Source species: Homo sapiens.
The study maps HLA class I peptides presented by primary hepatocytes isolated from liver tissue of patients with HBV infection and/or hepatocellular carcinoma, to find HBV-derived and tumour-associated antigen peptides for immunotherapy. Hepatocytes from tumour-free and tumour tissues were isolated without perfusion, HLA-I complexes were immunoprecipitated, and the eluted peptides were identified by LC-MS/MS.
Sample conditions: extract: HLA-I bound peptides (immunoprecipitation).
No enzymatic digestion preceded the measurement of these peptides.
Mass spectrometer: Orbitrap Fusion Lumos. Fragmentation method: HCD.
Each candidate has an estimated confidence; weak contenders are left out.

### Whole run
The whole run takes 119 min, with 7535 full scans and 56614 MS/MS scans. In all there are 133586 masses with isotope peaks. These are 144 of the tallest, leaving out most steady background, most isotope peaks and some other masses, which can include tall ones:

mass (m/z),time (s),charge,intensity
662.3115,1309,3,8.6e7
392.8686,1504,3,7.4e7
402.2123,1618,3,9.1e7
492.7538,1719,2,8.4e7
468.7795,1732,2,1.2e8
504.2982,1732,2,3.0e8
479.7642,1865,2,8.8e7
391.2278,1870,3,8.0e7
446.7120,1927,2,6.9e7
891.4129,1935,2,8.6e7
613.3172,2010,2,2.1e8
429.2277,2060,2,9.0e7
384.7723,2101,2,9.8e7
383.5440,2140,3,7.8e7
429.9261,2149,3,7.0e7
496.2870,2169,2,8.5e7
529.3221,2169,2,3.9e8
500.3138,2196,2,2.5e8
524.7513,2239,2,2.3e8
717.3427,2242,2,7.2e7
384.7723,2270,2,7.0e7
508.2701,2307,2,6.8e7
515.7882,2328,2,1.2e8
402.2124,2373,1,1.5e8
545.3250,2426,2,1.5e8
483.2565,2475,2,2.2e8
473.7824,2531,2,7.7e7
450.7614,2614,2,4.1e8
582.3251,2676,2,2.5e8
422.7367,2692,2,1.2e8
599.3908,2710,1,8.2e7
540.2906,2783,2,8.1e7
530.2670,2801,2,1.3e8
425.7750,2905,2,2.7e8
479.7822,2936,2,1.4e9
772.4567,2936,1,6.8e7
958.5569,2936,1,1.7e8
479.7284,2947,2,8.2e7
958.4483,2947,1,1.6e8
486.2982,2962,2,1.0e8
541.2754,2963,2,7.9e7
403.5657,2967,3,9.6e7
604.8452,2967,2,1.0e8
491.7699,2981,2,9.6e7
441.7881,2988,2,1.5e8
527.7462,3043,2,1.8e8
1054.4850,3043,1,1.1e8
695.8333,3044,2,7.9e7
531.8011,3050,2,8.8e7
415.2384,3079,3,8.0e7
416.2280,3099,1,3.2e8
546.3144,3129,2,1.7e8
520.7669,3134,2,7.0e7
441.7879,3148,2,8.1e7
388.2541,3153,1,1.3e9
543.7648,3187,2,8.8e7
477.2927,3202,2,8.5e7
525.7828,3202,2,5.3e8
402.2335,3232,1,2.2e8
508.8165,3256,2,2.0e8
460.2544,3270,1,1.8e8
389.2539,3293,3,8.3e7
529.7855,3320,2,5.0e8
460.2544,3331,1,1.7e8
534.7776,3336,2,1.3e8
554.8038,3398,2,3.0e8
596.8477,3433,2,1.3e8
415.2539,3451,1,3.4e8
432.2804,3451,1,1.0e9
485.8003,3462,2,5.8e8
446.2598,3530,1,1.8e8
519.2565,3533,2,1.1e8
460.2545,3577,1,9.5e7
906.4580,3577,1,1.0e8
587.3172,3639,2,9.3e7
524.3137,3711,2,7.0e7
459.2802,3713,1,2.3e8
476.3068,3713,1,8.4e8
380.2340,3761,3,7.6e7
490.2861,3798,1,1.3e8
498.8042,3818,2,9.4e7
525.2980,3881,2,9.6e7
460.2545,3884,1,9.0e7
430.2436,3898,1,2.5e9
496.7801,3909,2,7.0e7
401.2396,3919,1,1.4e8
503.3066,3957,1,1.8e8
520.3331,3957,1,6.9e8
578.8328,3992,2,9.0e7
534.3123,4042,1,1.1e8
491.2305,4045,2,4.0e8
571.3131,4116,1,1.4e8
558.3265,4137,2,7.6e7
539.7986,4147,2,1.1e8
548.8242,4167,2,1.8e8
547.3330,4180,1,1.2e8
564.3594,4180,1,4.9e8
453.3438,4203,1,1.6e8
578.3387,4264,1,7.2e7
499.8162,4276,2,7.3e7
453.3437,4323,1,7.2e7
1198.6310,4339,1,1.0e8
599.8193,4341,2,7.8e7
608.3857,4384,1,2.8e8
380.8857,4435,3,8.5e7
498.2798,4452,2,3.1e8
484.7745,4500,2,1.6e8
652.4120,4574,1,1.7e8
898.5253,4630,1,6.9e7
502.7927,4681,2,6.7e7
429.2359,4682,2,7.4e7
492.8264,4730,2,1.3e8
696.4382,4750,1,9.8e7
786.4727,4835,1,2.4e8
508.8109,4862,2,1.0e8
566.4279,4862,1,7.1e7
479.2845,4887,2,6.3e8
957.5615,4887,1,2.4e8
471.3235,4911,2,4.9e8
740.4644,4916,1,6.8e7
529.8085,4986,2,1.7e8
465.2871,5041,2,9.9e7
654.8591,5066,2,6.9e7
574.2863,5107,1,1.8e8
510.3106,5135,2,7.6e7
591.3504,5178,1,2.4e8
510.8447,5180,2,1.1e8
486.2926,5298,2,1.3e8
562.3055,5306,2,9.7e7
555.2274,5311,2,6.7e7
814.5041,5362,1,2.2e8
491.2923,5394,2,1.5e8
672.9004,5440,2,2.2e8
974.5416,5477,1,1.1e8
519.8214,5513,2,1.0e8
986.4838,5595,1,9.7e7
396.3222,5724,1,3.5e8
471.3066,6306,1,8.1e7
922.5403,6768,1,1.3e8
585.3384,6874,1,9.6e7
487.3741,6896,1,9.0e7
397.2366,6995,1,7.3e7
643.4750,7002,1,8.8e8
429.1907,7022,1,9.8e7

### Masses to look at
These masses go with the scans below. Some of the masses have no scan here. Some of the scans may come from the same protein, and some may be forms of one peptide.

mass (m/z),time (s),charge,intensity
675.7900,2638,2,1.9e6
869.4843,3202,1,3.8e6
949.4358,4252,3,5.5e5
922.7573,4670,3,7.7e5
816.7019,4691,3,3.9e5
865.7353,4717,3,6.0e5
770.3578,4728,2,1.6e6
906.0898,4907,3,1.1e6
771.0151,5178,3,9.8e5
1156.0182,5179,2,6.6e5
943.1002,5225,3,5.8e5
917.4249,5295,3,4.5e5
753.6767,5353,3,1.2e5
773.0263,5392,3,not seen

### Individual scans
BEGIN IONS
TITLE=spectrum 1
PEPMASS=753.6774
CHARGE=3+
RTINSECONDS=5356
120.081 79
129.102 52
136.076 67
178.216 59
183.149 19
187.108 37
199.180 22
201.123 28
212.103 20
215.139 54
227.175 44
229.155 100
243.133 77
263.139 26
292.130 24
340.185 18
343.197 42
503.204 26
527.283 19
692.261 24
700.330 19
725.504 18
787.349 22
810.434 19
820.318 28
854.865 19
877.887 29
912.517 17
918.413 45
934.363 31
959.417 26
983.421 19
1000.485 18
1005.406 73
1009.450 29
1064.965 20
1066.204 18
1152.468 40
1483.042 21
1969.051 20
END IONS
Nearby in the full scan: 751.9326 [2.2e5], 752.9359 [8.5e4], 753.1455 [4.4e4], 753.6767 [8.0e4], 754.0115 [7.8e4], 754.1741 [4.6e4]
Peak assignments: y3 +PNL = 343.197; b6 = 692.261; b7 +Q = 820.318; b8 +N = 934.363; b9 +A = 1005.406; b9^2+ = 503.204; b10 +F = 1152.468; y6-NH3 = 700.330; F immonium = 120.081; Y immonium = 136.076
Hits:
1. (pyro)-QHDEAQQNAFYQVLNM(ox)PNL (0.90)
Source protein: Immunoglobulin G-binding protein A (spa, P38507, Staphylococcus aureus), a common contaminant

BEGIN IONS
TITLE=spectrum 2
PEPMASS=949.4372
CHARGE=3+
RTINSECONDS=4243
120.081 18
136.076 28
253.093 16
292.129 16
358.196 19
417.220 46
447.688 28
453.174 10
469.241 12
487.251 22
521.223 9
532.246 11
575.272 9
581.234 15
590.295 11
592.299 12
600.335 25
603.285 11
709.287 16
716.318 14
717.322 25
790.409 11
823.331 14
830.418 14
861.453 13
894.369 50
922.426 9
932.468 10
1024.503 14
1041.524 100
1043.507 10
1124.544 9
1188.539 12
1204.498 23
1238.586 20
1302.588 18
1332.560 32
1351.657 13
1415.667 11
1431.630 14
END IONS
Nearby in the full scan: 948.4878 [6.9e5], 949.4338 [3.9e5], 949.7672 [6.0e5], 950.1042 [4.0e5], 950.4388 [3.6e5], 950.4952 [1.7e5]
Peak assignments: y3 +QRN = 417.220; y4 +D = 532.246; y5 +A = 603.285; y6 +N = 717.322; y7 +L = 830.418; y10 +M(ox)PN = 1188.539; y11 +N = 1302.588; y12 +L = 1415.667; b2 +HD = 253.093; b4 +EA = 453.174; b5 +Q = 581.234; b6 +Q = 709.287; b7 +N = 823.331; b8 +A = 894.369; b8^2+ = 447.688; b9^2+ +F = 521.223; b10 +Y = 1204.498; b11 +Q = 1332.560; b12 +V = 1431.630; b12^2+ = 716.318; y10-CH4SO = 1124.544; y11-CH4SO = 1238.586; YQ internal = 292.129; F immonium = 120.081; Y immonium = 136.076
Hits:
1. HDEAQQNAFYQVLNM(ox)PNLNADQRN (0.99)
Source protein: Immunoglobulin G-binding protein A (spa, P38507, Staphylococcus aureus), a common contaminant

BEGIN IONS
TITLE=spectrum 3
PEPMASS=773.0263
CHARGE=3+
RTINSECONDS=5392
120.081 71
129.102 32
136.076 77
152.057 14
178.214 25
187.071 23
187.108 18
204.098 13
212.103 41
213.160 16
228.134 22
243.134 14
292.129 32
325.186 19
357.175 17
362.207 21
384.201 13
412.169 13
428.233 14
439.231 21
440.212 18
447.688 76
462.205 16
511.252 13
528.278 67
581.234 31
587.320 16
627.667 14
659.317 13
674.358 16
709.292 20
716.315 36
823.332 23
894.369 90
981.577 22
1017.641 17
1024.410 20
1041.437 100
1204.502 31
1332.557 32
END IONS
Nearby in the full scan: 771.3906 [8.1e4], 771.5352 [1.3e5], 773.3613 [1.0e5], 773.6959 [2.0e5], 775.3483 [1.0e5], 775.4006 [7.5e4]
Relative to scan 2, the neutral mass is about 529.23 Da lighter. Recurring here: that scan's b5, b6, b7, b8, b8^2+, b10, b11 and b12^2+. Moved by the same mass: scan 2's y10 to 659.317 (y6 here).
Peak assignments: y2 +NA = 204.098; y5 +PNL = 528.278; y6 +M = 659.317; b5 = 581.234; b6 +Q = 709.292; b7 +N = 823.332; b7^2+ = 412.169; b8 +A = 894.369; b8^2+ = 447.688; b9 +F = 1041.437; b10 +Y = 1204.502; b11 +Q = 1332.557; b12^2+ +V = 716.315; y2-NH3 = 187.071; y5-NH3 = 511.252; b9-NH3 = 1024.410; PN internal = 212.103; VL internal = 213.160; QV internal = 228.134; YQ internal = 292.129; PNL internal = 325.186; PNLN internal = 439.231; F immonium = 120.081; Y immonium = 136.076
Hits:
1. HDEAQQNAFYQVLNMPNLNA (0.99)
Source protein: Immunoglobulin G-binding protein A (spa, P38507, Staphylococcus aureus), a common contaminant

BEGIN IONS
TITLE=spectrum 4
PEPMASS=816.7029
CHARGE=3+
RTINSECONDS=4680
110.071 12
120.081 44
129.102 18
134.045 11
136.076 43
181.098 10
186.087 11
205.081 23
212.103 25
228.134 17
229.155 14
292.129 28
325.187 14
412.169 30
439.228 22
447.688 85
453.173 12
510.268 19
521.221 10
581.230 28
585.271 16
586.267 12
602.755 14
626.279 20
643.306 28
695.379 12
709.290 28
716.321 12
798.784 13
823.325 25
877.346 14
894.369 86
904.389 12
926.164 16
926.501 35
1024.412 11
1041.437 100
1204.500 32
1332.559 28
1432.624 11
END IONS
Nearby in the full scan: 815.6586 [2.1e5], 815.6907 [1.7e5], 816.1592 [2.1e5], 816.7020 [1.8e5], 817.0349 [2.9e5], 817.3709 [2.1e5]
Relative to scan 2, this peptide measures about 398.20 Da lighter. The peaks in common include that scan's b6, b7, b8, b8^2+, b9^2+, b10, b11 and b12^2+. Moved by the same mass: that scan's y4 to 134.045 (y1 here), y5 to 205.081 (y2 here), y11 to 904.389 (y8 here).
Peak assignments: y1 +D = 134.045; y2 +A = 205.081; y6 = 643.306; y8 +NM(ox) = 904.389; b4 = 453.173; b5 +Q = 581.230; b6 +Q = 709.290; b7 +N = 823.325; b7^2+ = 412.169; b8 +A = 894.369; b8^2+ = 447.688; b9 +F = 1041.437; b9^2+ = 521.221; b10 +Y = 1204.500; b10^2+ = 602.755; b11 +Q = 1332.559; b12^2+ +V = 716.321; y6-NH3 = 626.279; b8-NH3 = 877.346; b9-NH3 = 1024.412; NA internal = 186.087; PN internal = 212.103; QV internal = 228.134; YQ internal = 292.129; PNL internal = 325.187; PNLN internal = 439.228; PNLNA internal = 510.268; H immonium = 110.071; F immonium = 120.081; Y immonium = 136.076
Hits:
1. HDEAQQNAFYQVLNM(ox)PNLNAD (0.99)
Source protein: Immunoglobulin G-binding protein A (spa, P38507, Staphylococcus aureus), a common contaminant

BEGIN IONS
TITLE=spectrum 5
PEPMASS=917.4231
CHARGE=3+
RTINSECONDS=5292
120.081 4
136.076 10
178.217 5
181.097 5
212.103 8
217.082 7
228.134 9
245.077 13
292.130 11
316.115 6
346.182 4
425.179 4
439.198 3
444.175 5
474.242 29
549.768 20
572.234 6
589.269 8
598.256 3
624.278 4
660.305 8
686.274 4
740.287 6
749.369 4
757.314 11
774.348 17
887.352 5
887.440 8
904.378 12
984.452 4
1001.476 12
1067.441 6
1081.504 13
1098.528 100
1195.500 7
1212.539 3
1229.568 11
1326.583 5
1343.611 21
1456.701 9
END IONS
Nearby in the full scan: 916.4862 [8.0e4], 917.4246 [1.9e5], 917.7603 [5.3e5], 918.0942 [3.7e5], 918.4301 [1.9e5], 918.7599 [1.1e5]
Peak assignments: y3 +RNG = 346.182; y4 +Q = 474.242; y5 +D = 589.269; y6 +A = 660.305; y7 +N = 774.348; y8 +L = 887.440; y9 +N = 1001.476; y10 +P = 1098.528; y10^2+ = 549.768; y11 +M = 1229.568; y12 +N = 1343.611; y13 +L = 1456.701; b2 +DE = 245.077; b3 +A = 316.115; b4 +Q = 444.175; b5 +Q = 572.234; b6 +N = 686.274; b7 +A = 757.314; b8 +F = 904.378; b9 +Y = 1067.441; b10 +Q = 1195.500; y9-NH3 = 984.452; y10-NH3 = 1081.504; y11-NH3 = 1212.539; y12-NH3 = 1326.583; b7-NH3 = 740.287; b8-NH3 = 887.352; a2 = 217.082; PN internal = 212.103; QV internal = 228.134; YQ internal = 292.130; FYQ internal = 439.198; F immonium = 120.081; Y immonium = 136.076
Hits:
1. DEAQQNAFYQVLNMPNLNADQRNG (0.99)
Source protein: Immunoglobulin G-binding protein A (spa, P38507, Staphylococcus aureus), a common contaminant

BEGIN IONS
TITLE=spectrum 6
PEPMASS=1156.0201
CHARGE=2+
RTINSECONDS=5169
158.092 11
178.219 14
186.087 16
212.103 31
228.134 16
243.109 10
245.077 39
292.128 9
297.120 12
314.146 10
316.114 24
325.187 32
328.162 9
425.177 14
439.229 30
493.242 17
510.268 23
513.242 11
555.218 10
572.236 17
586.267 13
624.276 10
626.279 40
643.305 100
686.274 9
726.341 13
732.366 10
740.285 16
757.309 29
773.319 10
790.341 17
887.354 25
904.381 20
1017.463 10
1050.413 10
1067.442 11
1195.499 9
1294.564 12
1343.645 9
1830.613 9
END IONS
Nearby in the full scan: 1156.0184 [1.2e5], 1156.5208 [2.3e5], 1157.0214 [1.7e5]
Relative to scan 4, the neutral mass is about 137.06 Da lighter. Recurring here: that scan's y6. Moved by the same mass: scan 4's b4 to 316.114 (b3 here), b6 to 572.236 (b5 here), b7 to 686.274 (b6 here), b8 to 757.309 (b7 here), b9 to 904.381 (b8 here).
Peak assignments: y6 = 643.305; y7 +M(ox) = 790.341; y9 +LN = 1017.463; b2 +DE = 245.077; b3 +A = 316.114; b5 +QQ = 572.236; b6 +N = 686.274; b7 +A = 757.309; b8 +F = 904.381; b9 +Y = 1067.442; b10 +Q = 1195.499; b11 +V = 1294.564; y6-NH3 = 626.279; y7-CH4SO = 726.341; y7-NH3 = 773.319; b7-NH3 = 740.285; b8-NH3 = 887.354; b9-NH3 = 1050.413; NA-CO internal = 158.092; NA internal = 186.087; PN internal = 212.103; QV internal = 228.134; QN internal = 243.109; YQ internal = 292.128; QNA internal = 314.146; PNL internal = 325.187; AQQ internal = 328.162; PNLN internal = 439.229; PNLNA internal = 510.268
Hits:
1. DEAQQNAFYQVLNM(ox)PNLNAD (0.99)
Source protein: Immunoglobulin G-binding protein A (spa, P38507, Staphylococcus aureus), a common contaminant

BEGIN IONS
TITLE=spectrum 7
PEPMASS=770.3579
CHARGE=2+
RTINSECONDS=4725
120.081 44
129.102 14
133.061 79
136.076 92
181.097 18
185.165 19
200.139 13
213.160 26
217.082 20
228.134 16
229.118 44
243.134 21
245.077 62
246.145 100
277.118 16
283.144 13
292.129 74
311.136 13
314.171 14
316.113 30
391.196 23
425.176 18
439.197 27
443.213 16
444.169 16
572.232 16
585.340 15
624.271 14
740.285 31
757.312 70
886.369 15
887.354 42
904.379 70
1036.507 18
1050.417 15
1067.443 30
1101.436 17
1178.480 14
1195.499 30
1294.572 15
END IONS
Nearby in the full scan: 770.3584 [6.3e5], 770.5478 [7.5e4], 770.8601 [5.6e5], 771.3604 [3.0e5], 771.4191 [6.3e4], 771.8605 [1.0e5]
Compared with scan 5, the neutral mass is about 1210.55 Da lighter. The peaks in common include scan 5's b2, b3, b4, b5, b7, b8, b9 and b10. Moved by the same mass: that scan's y12 to 133.061 (y1 here).
Peak assignments: y1 +N = 133.061; y2 +L = 246.145; b2 +DE = 245.077; b3 +A = 316.113; b4 +Q = 444.169; b5 +Q = 572.232; b7 +NA = 757.312; b8 +F = 904.379; b9 +Y = 1067.443; b10 +Q = 1195.499; b11 +V = 1294.572; y2-H2O = 228.134; y2-NH3 = 229.118; b7-NH3 = 740.285; b8-H2O = 886.369; b8-NH3 = 887.354; b9-NH3 = 1050.417; b10-NH3 = 1178.480; a2 = 217.082; VL-CO internal = 185.165; VL internal = 213.160; FY-CO internal = 283.144; YQ internal = 292.129; FY internal = 311.136; YQV internal = 391.196; FYQ internal = 439.197; F immonium = 120.081; Y immonium = 136.076
Hits:
1. DEAQQNAFYQVLN (0.99)
Source protein: Immunoglobulin G-binding protein A (spa, P38507, Staphylococcus aureus), a common contaminant

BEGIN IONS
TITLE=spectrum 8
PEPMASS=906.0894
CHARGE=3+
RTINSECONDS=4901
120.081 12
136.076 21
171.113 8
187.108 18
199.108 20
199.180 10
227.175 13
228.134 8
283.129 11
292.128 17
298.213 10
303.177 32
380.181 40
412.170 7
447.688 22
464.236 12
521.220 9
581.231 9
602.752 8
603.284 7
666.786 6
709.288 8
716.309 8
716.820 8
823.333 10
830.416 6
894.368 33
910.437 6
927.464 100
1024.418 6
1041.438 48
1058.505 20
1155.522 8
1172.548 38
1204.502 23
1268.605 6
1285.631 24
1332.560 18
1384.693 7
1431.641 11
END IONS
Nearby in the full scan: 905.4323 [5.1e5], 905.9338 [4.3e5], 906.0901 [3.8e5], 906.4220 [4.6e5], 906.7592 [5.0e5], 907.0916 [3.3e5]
Relative to scan 3, the neutral mass is about 399.19 Da heavier. Recurring here: scan 3's b6, b7, b7^2+, b8, b8^2+, b9, b10 and b11. Shifted by that mass: scan 3's y2 to 603.284 (y5 here), y5 to 927.464 (y8 here), y6 to 1058.505 (y9 here).
Peak assignments: y2 +QR = 303.177; y5 +NAD = 603.284; y7 +NL = 830.416; y8 +P = 927.464; y8^2+ = 464.236; y9 +M = 1058.505; y10 +N = 1172.548; y11 +L = 1285.631; y12 +V = 1384.693; b5 = 581.231; b6 +Q = 709.288; b7 +N = 823.333; b7^2+ = 412.170; b8 +A = 894.368; b8^2+ = 447.688; b9 +F = 1041.438; b9^2+ = 521.220; b10 +Y = 1204.502; b10^2+ = 602.752; b11 +Q = 1332.560; b11^2+ = 666.786; b12 +V = 1431.641; y8-NH3 = 910.437; y10-NH3 = 1155.522; y11-NH3 = 1268.605; b9-NH3 = 1024.418; QV internal = 228.134; YQ internal = 292.128; F immonium = 120.081; Y immonium = 136.076
Hits:
1. HDEAQQNAFYQVLNMPNLNADQR (0.99)
Source protein: Immunoglobulin G-binding protein A (spa, P38507, Staphylococcus aureus), a common contaminant

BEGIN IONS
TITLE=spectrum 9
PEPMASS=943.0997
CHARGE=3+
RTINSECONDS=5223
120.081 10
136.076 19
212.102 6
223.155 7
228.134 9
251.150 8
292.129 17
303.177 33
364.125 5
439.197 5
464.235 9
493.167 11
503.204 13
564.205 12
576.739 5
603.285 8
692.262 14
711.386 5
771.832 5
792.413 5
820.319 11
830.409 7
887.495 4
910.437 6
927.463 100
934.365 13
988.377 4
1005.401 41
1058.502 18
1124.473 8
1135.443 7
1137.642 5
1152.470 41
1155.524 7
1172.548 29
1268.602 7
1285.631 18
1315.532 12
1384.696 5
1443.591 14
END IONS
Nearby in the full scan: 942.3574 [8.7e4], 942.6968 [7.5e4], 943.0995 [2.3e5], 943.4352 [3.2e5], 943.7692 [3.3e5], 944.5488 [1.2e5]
Compared with scan 8, the neutral mass is about 111.03 Da heavier. Shared peaks include that scan's y5, y7, y8, y8^2+, y9, y10, y11 and y12. Shifted by that mass, divided by the ion's charge: that scan's b5 to 692.262 (b6 here), b6 to 820.319 (b7 here), b7 to 934.365 (b8 here), b8 to 1005.401 (b9 here), b8^2+ to 503.204 (b9^2+ here).
Peak assignments: y2 +QR = 303.177; y5 +NAD = 603.285; y7 +NL = 830.409; y8 +P = 927.463; y8^2+ = 464.235; y9 +M = 1058.502; y10 +N = 1172.548; y11 +L = 1285.631; y12 +V = 1384.696; b3 +(pyro)-QHD = 364.125; b4 +E = 493.167; b5 +A = 564.205; b6 +Q = 692.262; b7 +Q = 820.319; b8 +N = 934.365; b9 +A = 1005.401; b9^2+ = 503.204; b10 +F = 1152.470; b10^2+ = 576.739; b11 +Y = 1315.532; b12 +Q = 1443.591; b13^2+ +V = 771.832; y8-NH3 = 910.437; y10-NH3 = 1155.524; y11-NH3 = 1268.602; b9-NH3 = 988.377; b10-NH3 = 1135.443; a10 = 1124.473; PN internal = 212.102; QV internal = 228.134; YQ internal = 292.129; FYQ internal = 439.197; F immonium = 120.081; Y immonium = 136.076
Hits:
1. (pyro)-QHDEAQQNAFYQVLNMPNLNADQR (0.99)
Source protein: Immunoglobulin G-binding protein A (spa, P38507, Staphylococcus aureus), a common contaminant

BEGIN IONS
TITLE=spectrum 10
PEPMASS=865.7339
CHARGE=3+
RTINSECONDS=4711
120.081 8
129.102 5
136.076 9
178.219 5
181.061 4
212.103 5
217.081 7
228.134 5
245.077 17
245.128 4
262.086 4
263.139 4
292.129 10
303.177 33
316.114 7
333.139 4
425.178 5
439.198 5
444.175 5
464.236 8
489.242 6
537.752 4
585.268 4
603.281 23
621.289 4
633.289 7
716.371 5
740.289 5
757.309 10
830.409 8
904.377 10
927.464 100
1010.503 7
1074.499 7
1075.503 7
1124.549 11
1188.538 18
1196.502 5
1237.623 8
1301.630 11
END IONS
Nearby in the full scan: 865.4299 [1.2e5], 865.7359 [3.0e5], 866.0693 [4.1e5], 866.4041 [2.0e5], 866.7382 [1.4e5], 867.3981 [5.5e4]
Relative to scan 6, this peptide measures about 284.15 Da heavier. The peaks in common include scan 6's b2, b3, b7 and b8. Moved by the same mass: that scan's y6 to 927.464 (y8 here), y7 to 1074.499 (y9 here), y9 to 1301.630 (y11 here).
Peak assignments: y2 +QR = 303.177; y4 +AD = 489.242; y4^2+ = 245.128; y5 +N = 603.281; y6 +L = 716.371; y7 +N = 830.409; y8 +P = 927.464; y8^2+ = 464.236; y9 +M(ox) = 1074.499; y9^2+ = 537.752; y10 +N = 1188.538; y11 +L = 1301.630; b2 +DE = 245.077; b3 +A = 316.114; b4 +Q = 444.175; b7 +QNA = 757.309; b8 +F = 904.377; y5-H2O = 585.268; y9-CH4SO = 1010.503; y10-CH4SO = 1124.549; y11-CH4SO = 1237.623; b7-NH3 = 740.289; a2 = 217.081; PN internal = 212.103; QV internal = 228.134; NM(ox) internal = 262.086; YQ internal = 292.129; FYQ internal = 439.198; F immonium = 120.081; Y immonium = 136.076; y9 M+1 = 1075.503
Hits:
1. DEAQQNAFYQVLNM(ox)PNLNADQR (0.99)
Source protein: Immunoglobulin G-binding protein A (spa, P38507, Staphylococcus aureus), a common contaminant

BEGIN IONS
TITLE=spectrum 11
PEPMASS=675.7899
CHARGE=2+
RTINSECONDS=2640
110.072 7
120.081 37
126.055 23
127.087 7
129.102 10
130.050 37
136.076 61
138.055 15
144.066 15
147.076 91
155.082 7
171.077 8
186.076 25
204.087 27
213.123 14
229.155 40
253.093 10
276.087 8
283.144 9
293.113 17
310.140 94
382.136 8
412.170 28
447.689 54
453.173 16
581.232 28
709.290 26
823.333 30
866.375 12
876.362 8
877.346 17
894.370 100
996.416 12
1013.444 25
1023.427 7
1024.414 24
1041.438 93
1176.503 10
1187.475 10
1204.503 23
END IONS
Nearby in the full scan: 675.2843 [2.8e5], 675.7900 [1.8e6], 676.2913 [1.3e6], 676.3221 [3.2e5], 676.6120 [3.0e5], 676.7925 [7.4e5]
Against scan 3, this peptide measures about 966.49 Da lighter. Shared peaks include scan 3's b5, b6, b7, b7^2+, b8, b8^2+, b9 and b10.
Peak assignments: y1 +Q = 147.076; y2 +Y = 310.140; b2 +HD = 253.093; b3 +E = 382.136; b4 +A = 453.173; b5 +Q = 581.232; b6 +Q = 709.290; b7 +N = 823.333; b7^2+ = 412.170; b8 +A = 894.370; b8^2+ = 447.689; b9 +F = 1041.438; b10 +Y = 1204.503; y1-NH3 = 130.050; y2-NH3 = 293.113; b8-H2O = 876.362; b8-NH3 = 877.346; b9-H2O = 1023.427; b9-NH3 = 1024.414; b10-NH3 = 1187.475; a8 = 866.375; a9 = 1013.444; a10 = 1176.503; H immonium = 110.072; F immonium = 120.081; Y immonium = 136.076
Hits:
1. HDEAQQNAFYQ (0.99)
Source protein: Immunoglobulin G-binding protein A (spa, P38507, Staphylococcus aureus), a common contaminant

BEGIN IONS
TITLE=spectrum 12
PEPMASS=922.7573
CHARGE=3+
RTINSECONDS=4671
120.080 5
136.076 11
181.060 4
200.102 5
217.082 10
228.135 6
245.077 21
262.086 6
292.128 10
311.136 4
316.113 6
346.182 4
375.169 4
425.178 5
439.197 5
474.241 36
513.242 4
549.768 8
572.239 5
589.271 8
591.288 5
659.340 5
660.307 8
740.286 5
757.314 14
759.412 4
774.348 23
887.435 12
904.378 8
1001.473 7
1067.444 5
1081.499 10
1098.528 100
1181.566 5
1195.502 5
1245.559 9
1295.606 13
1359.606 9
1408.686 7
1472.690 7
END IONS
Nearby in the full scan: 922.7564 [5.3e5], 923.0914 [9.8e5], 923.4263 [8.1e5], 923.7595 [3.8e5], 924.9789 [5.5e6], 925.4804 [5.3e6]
Against scan 5, this peptide measures about 16.00 Da heavier. Recurring here: that scan's y4, y5, y6, y7, y8, y9, y10 and y10^2+. Moved by the same mass: scan 5's y11 to 1245.559, y12 to 1359.606, y13 to 1472.690.
Peak assignments: y3 +RNG = 346.182; y4 +Q = 474.241; y5 +D = 589.271; y6 +A = 660.307; y7 +N = 774.348; y8 +L = 887.435; y9 +N = 1001.473; y10 +P = 1098.528; y10^2+ = 549.768; y11 +M(ox) = 1245.559; y12 +N = 1359.606; y13 +L = 1472.690; b2 +DE = 245.077; b3 +A = 316.113; b7 = 757.314; b8 +F = 904.378; b9 +Y = 1067.444; b10 +Q = 1195.502; y10-NH3 = 1081.499; y11-CH4SO = 1181.566; y12-CH4SO = 1295.606; y13-CH4SO = 1408.686; b7-NH3 = 740.286; a2 = 217.082; AQ internal = 200.102; QV internal = 228.135; NM(ox) internal = 262.086; YQ internal = 292.128; FY internal = 311.136; LNM(ox) internal = 375.169; FYQ internal = 439.197; F immonium = 120.080; Y immonium = 136.076
Hits:
1. DEAQQNAFYQVLNM(ox)PNLNADQRNG (0.99)
Source protein: Immunoglobulin G-binding protein A (spa, P38507, Staphylococcus aureus), a common contaminant

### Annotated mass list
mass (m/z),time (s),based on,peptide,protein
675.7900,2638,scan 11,HDEAQQNAFYQ,"spa of Staphylococcus aureus, a contaminant"
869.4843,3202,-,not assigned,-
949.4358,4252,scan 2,HDEAQQNAFYQVLNM(ox)PNLNADQRN,"spa of Staphylococcus aureus, a contaminant"
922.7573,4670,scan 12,DEAQQNAFYQVLNM(ox)PNLNADQRNG,"spa of Staphylococcus aureus, a contaminant"
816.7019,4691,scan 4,HDEAQQNAFYQVLNM(ox)PNLNAD,"spa of Staphylococcus aureus, a contaminant"
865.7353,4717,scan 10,DEAQQNAFYQVLNM(ox)PNLNADQR,"spa of Staphylococcus aureus, a contaminant"
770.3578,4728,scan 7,DEAQQNAFYQVLN,"spa of Staphylococcus aureus, a contaminant"
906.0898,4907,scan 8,HDEAQQNAFYQVLNMPNLNADQR,"spa of Staphylococcus aureus, a contaminant"
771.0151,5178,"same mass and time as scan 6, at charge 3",DEAQQNAFYQVLNM(ox)PNLNAD,"spa of Staphylococcus aureus, a contaminant"
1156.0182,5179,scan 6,DEAQQNAFYQVLNM(ox)PNLNAD,"spa of Staphylococcus aureus, a contaminant"
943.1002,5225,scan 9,(pyro)-QHDEAQQNAFYQVLNMPNLNADQR,"spa of Staphylococcus aureus, a contaminant"
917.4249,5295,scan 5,DEAQQNAFYQVLNMPNLNADQRNG,"spa of Staphylococcus aureus, a contaminant"
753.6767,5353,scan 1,(pyro)-QHDEAQQNAFYQVLNM(ox)PNL,"spa of Staphylococcus aureus, a contaminant"
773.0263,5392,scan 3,HDEAQQNAFYQVLNMPNLNA,"spa of Staphylococcus aureus, a contaminant"

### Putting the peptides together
- Scans 1, 2, 3, 4, 5, 6, 7, 8, 9, 10, 11 and 12: 11 peptides of Immunoglobulin G-binding protein A (spa, P38507, Staphylococcus aureus), a common contaminant. These scans cover residues 38-63 of its 508 residues.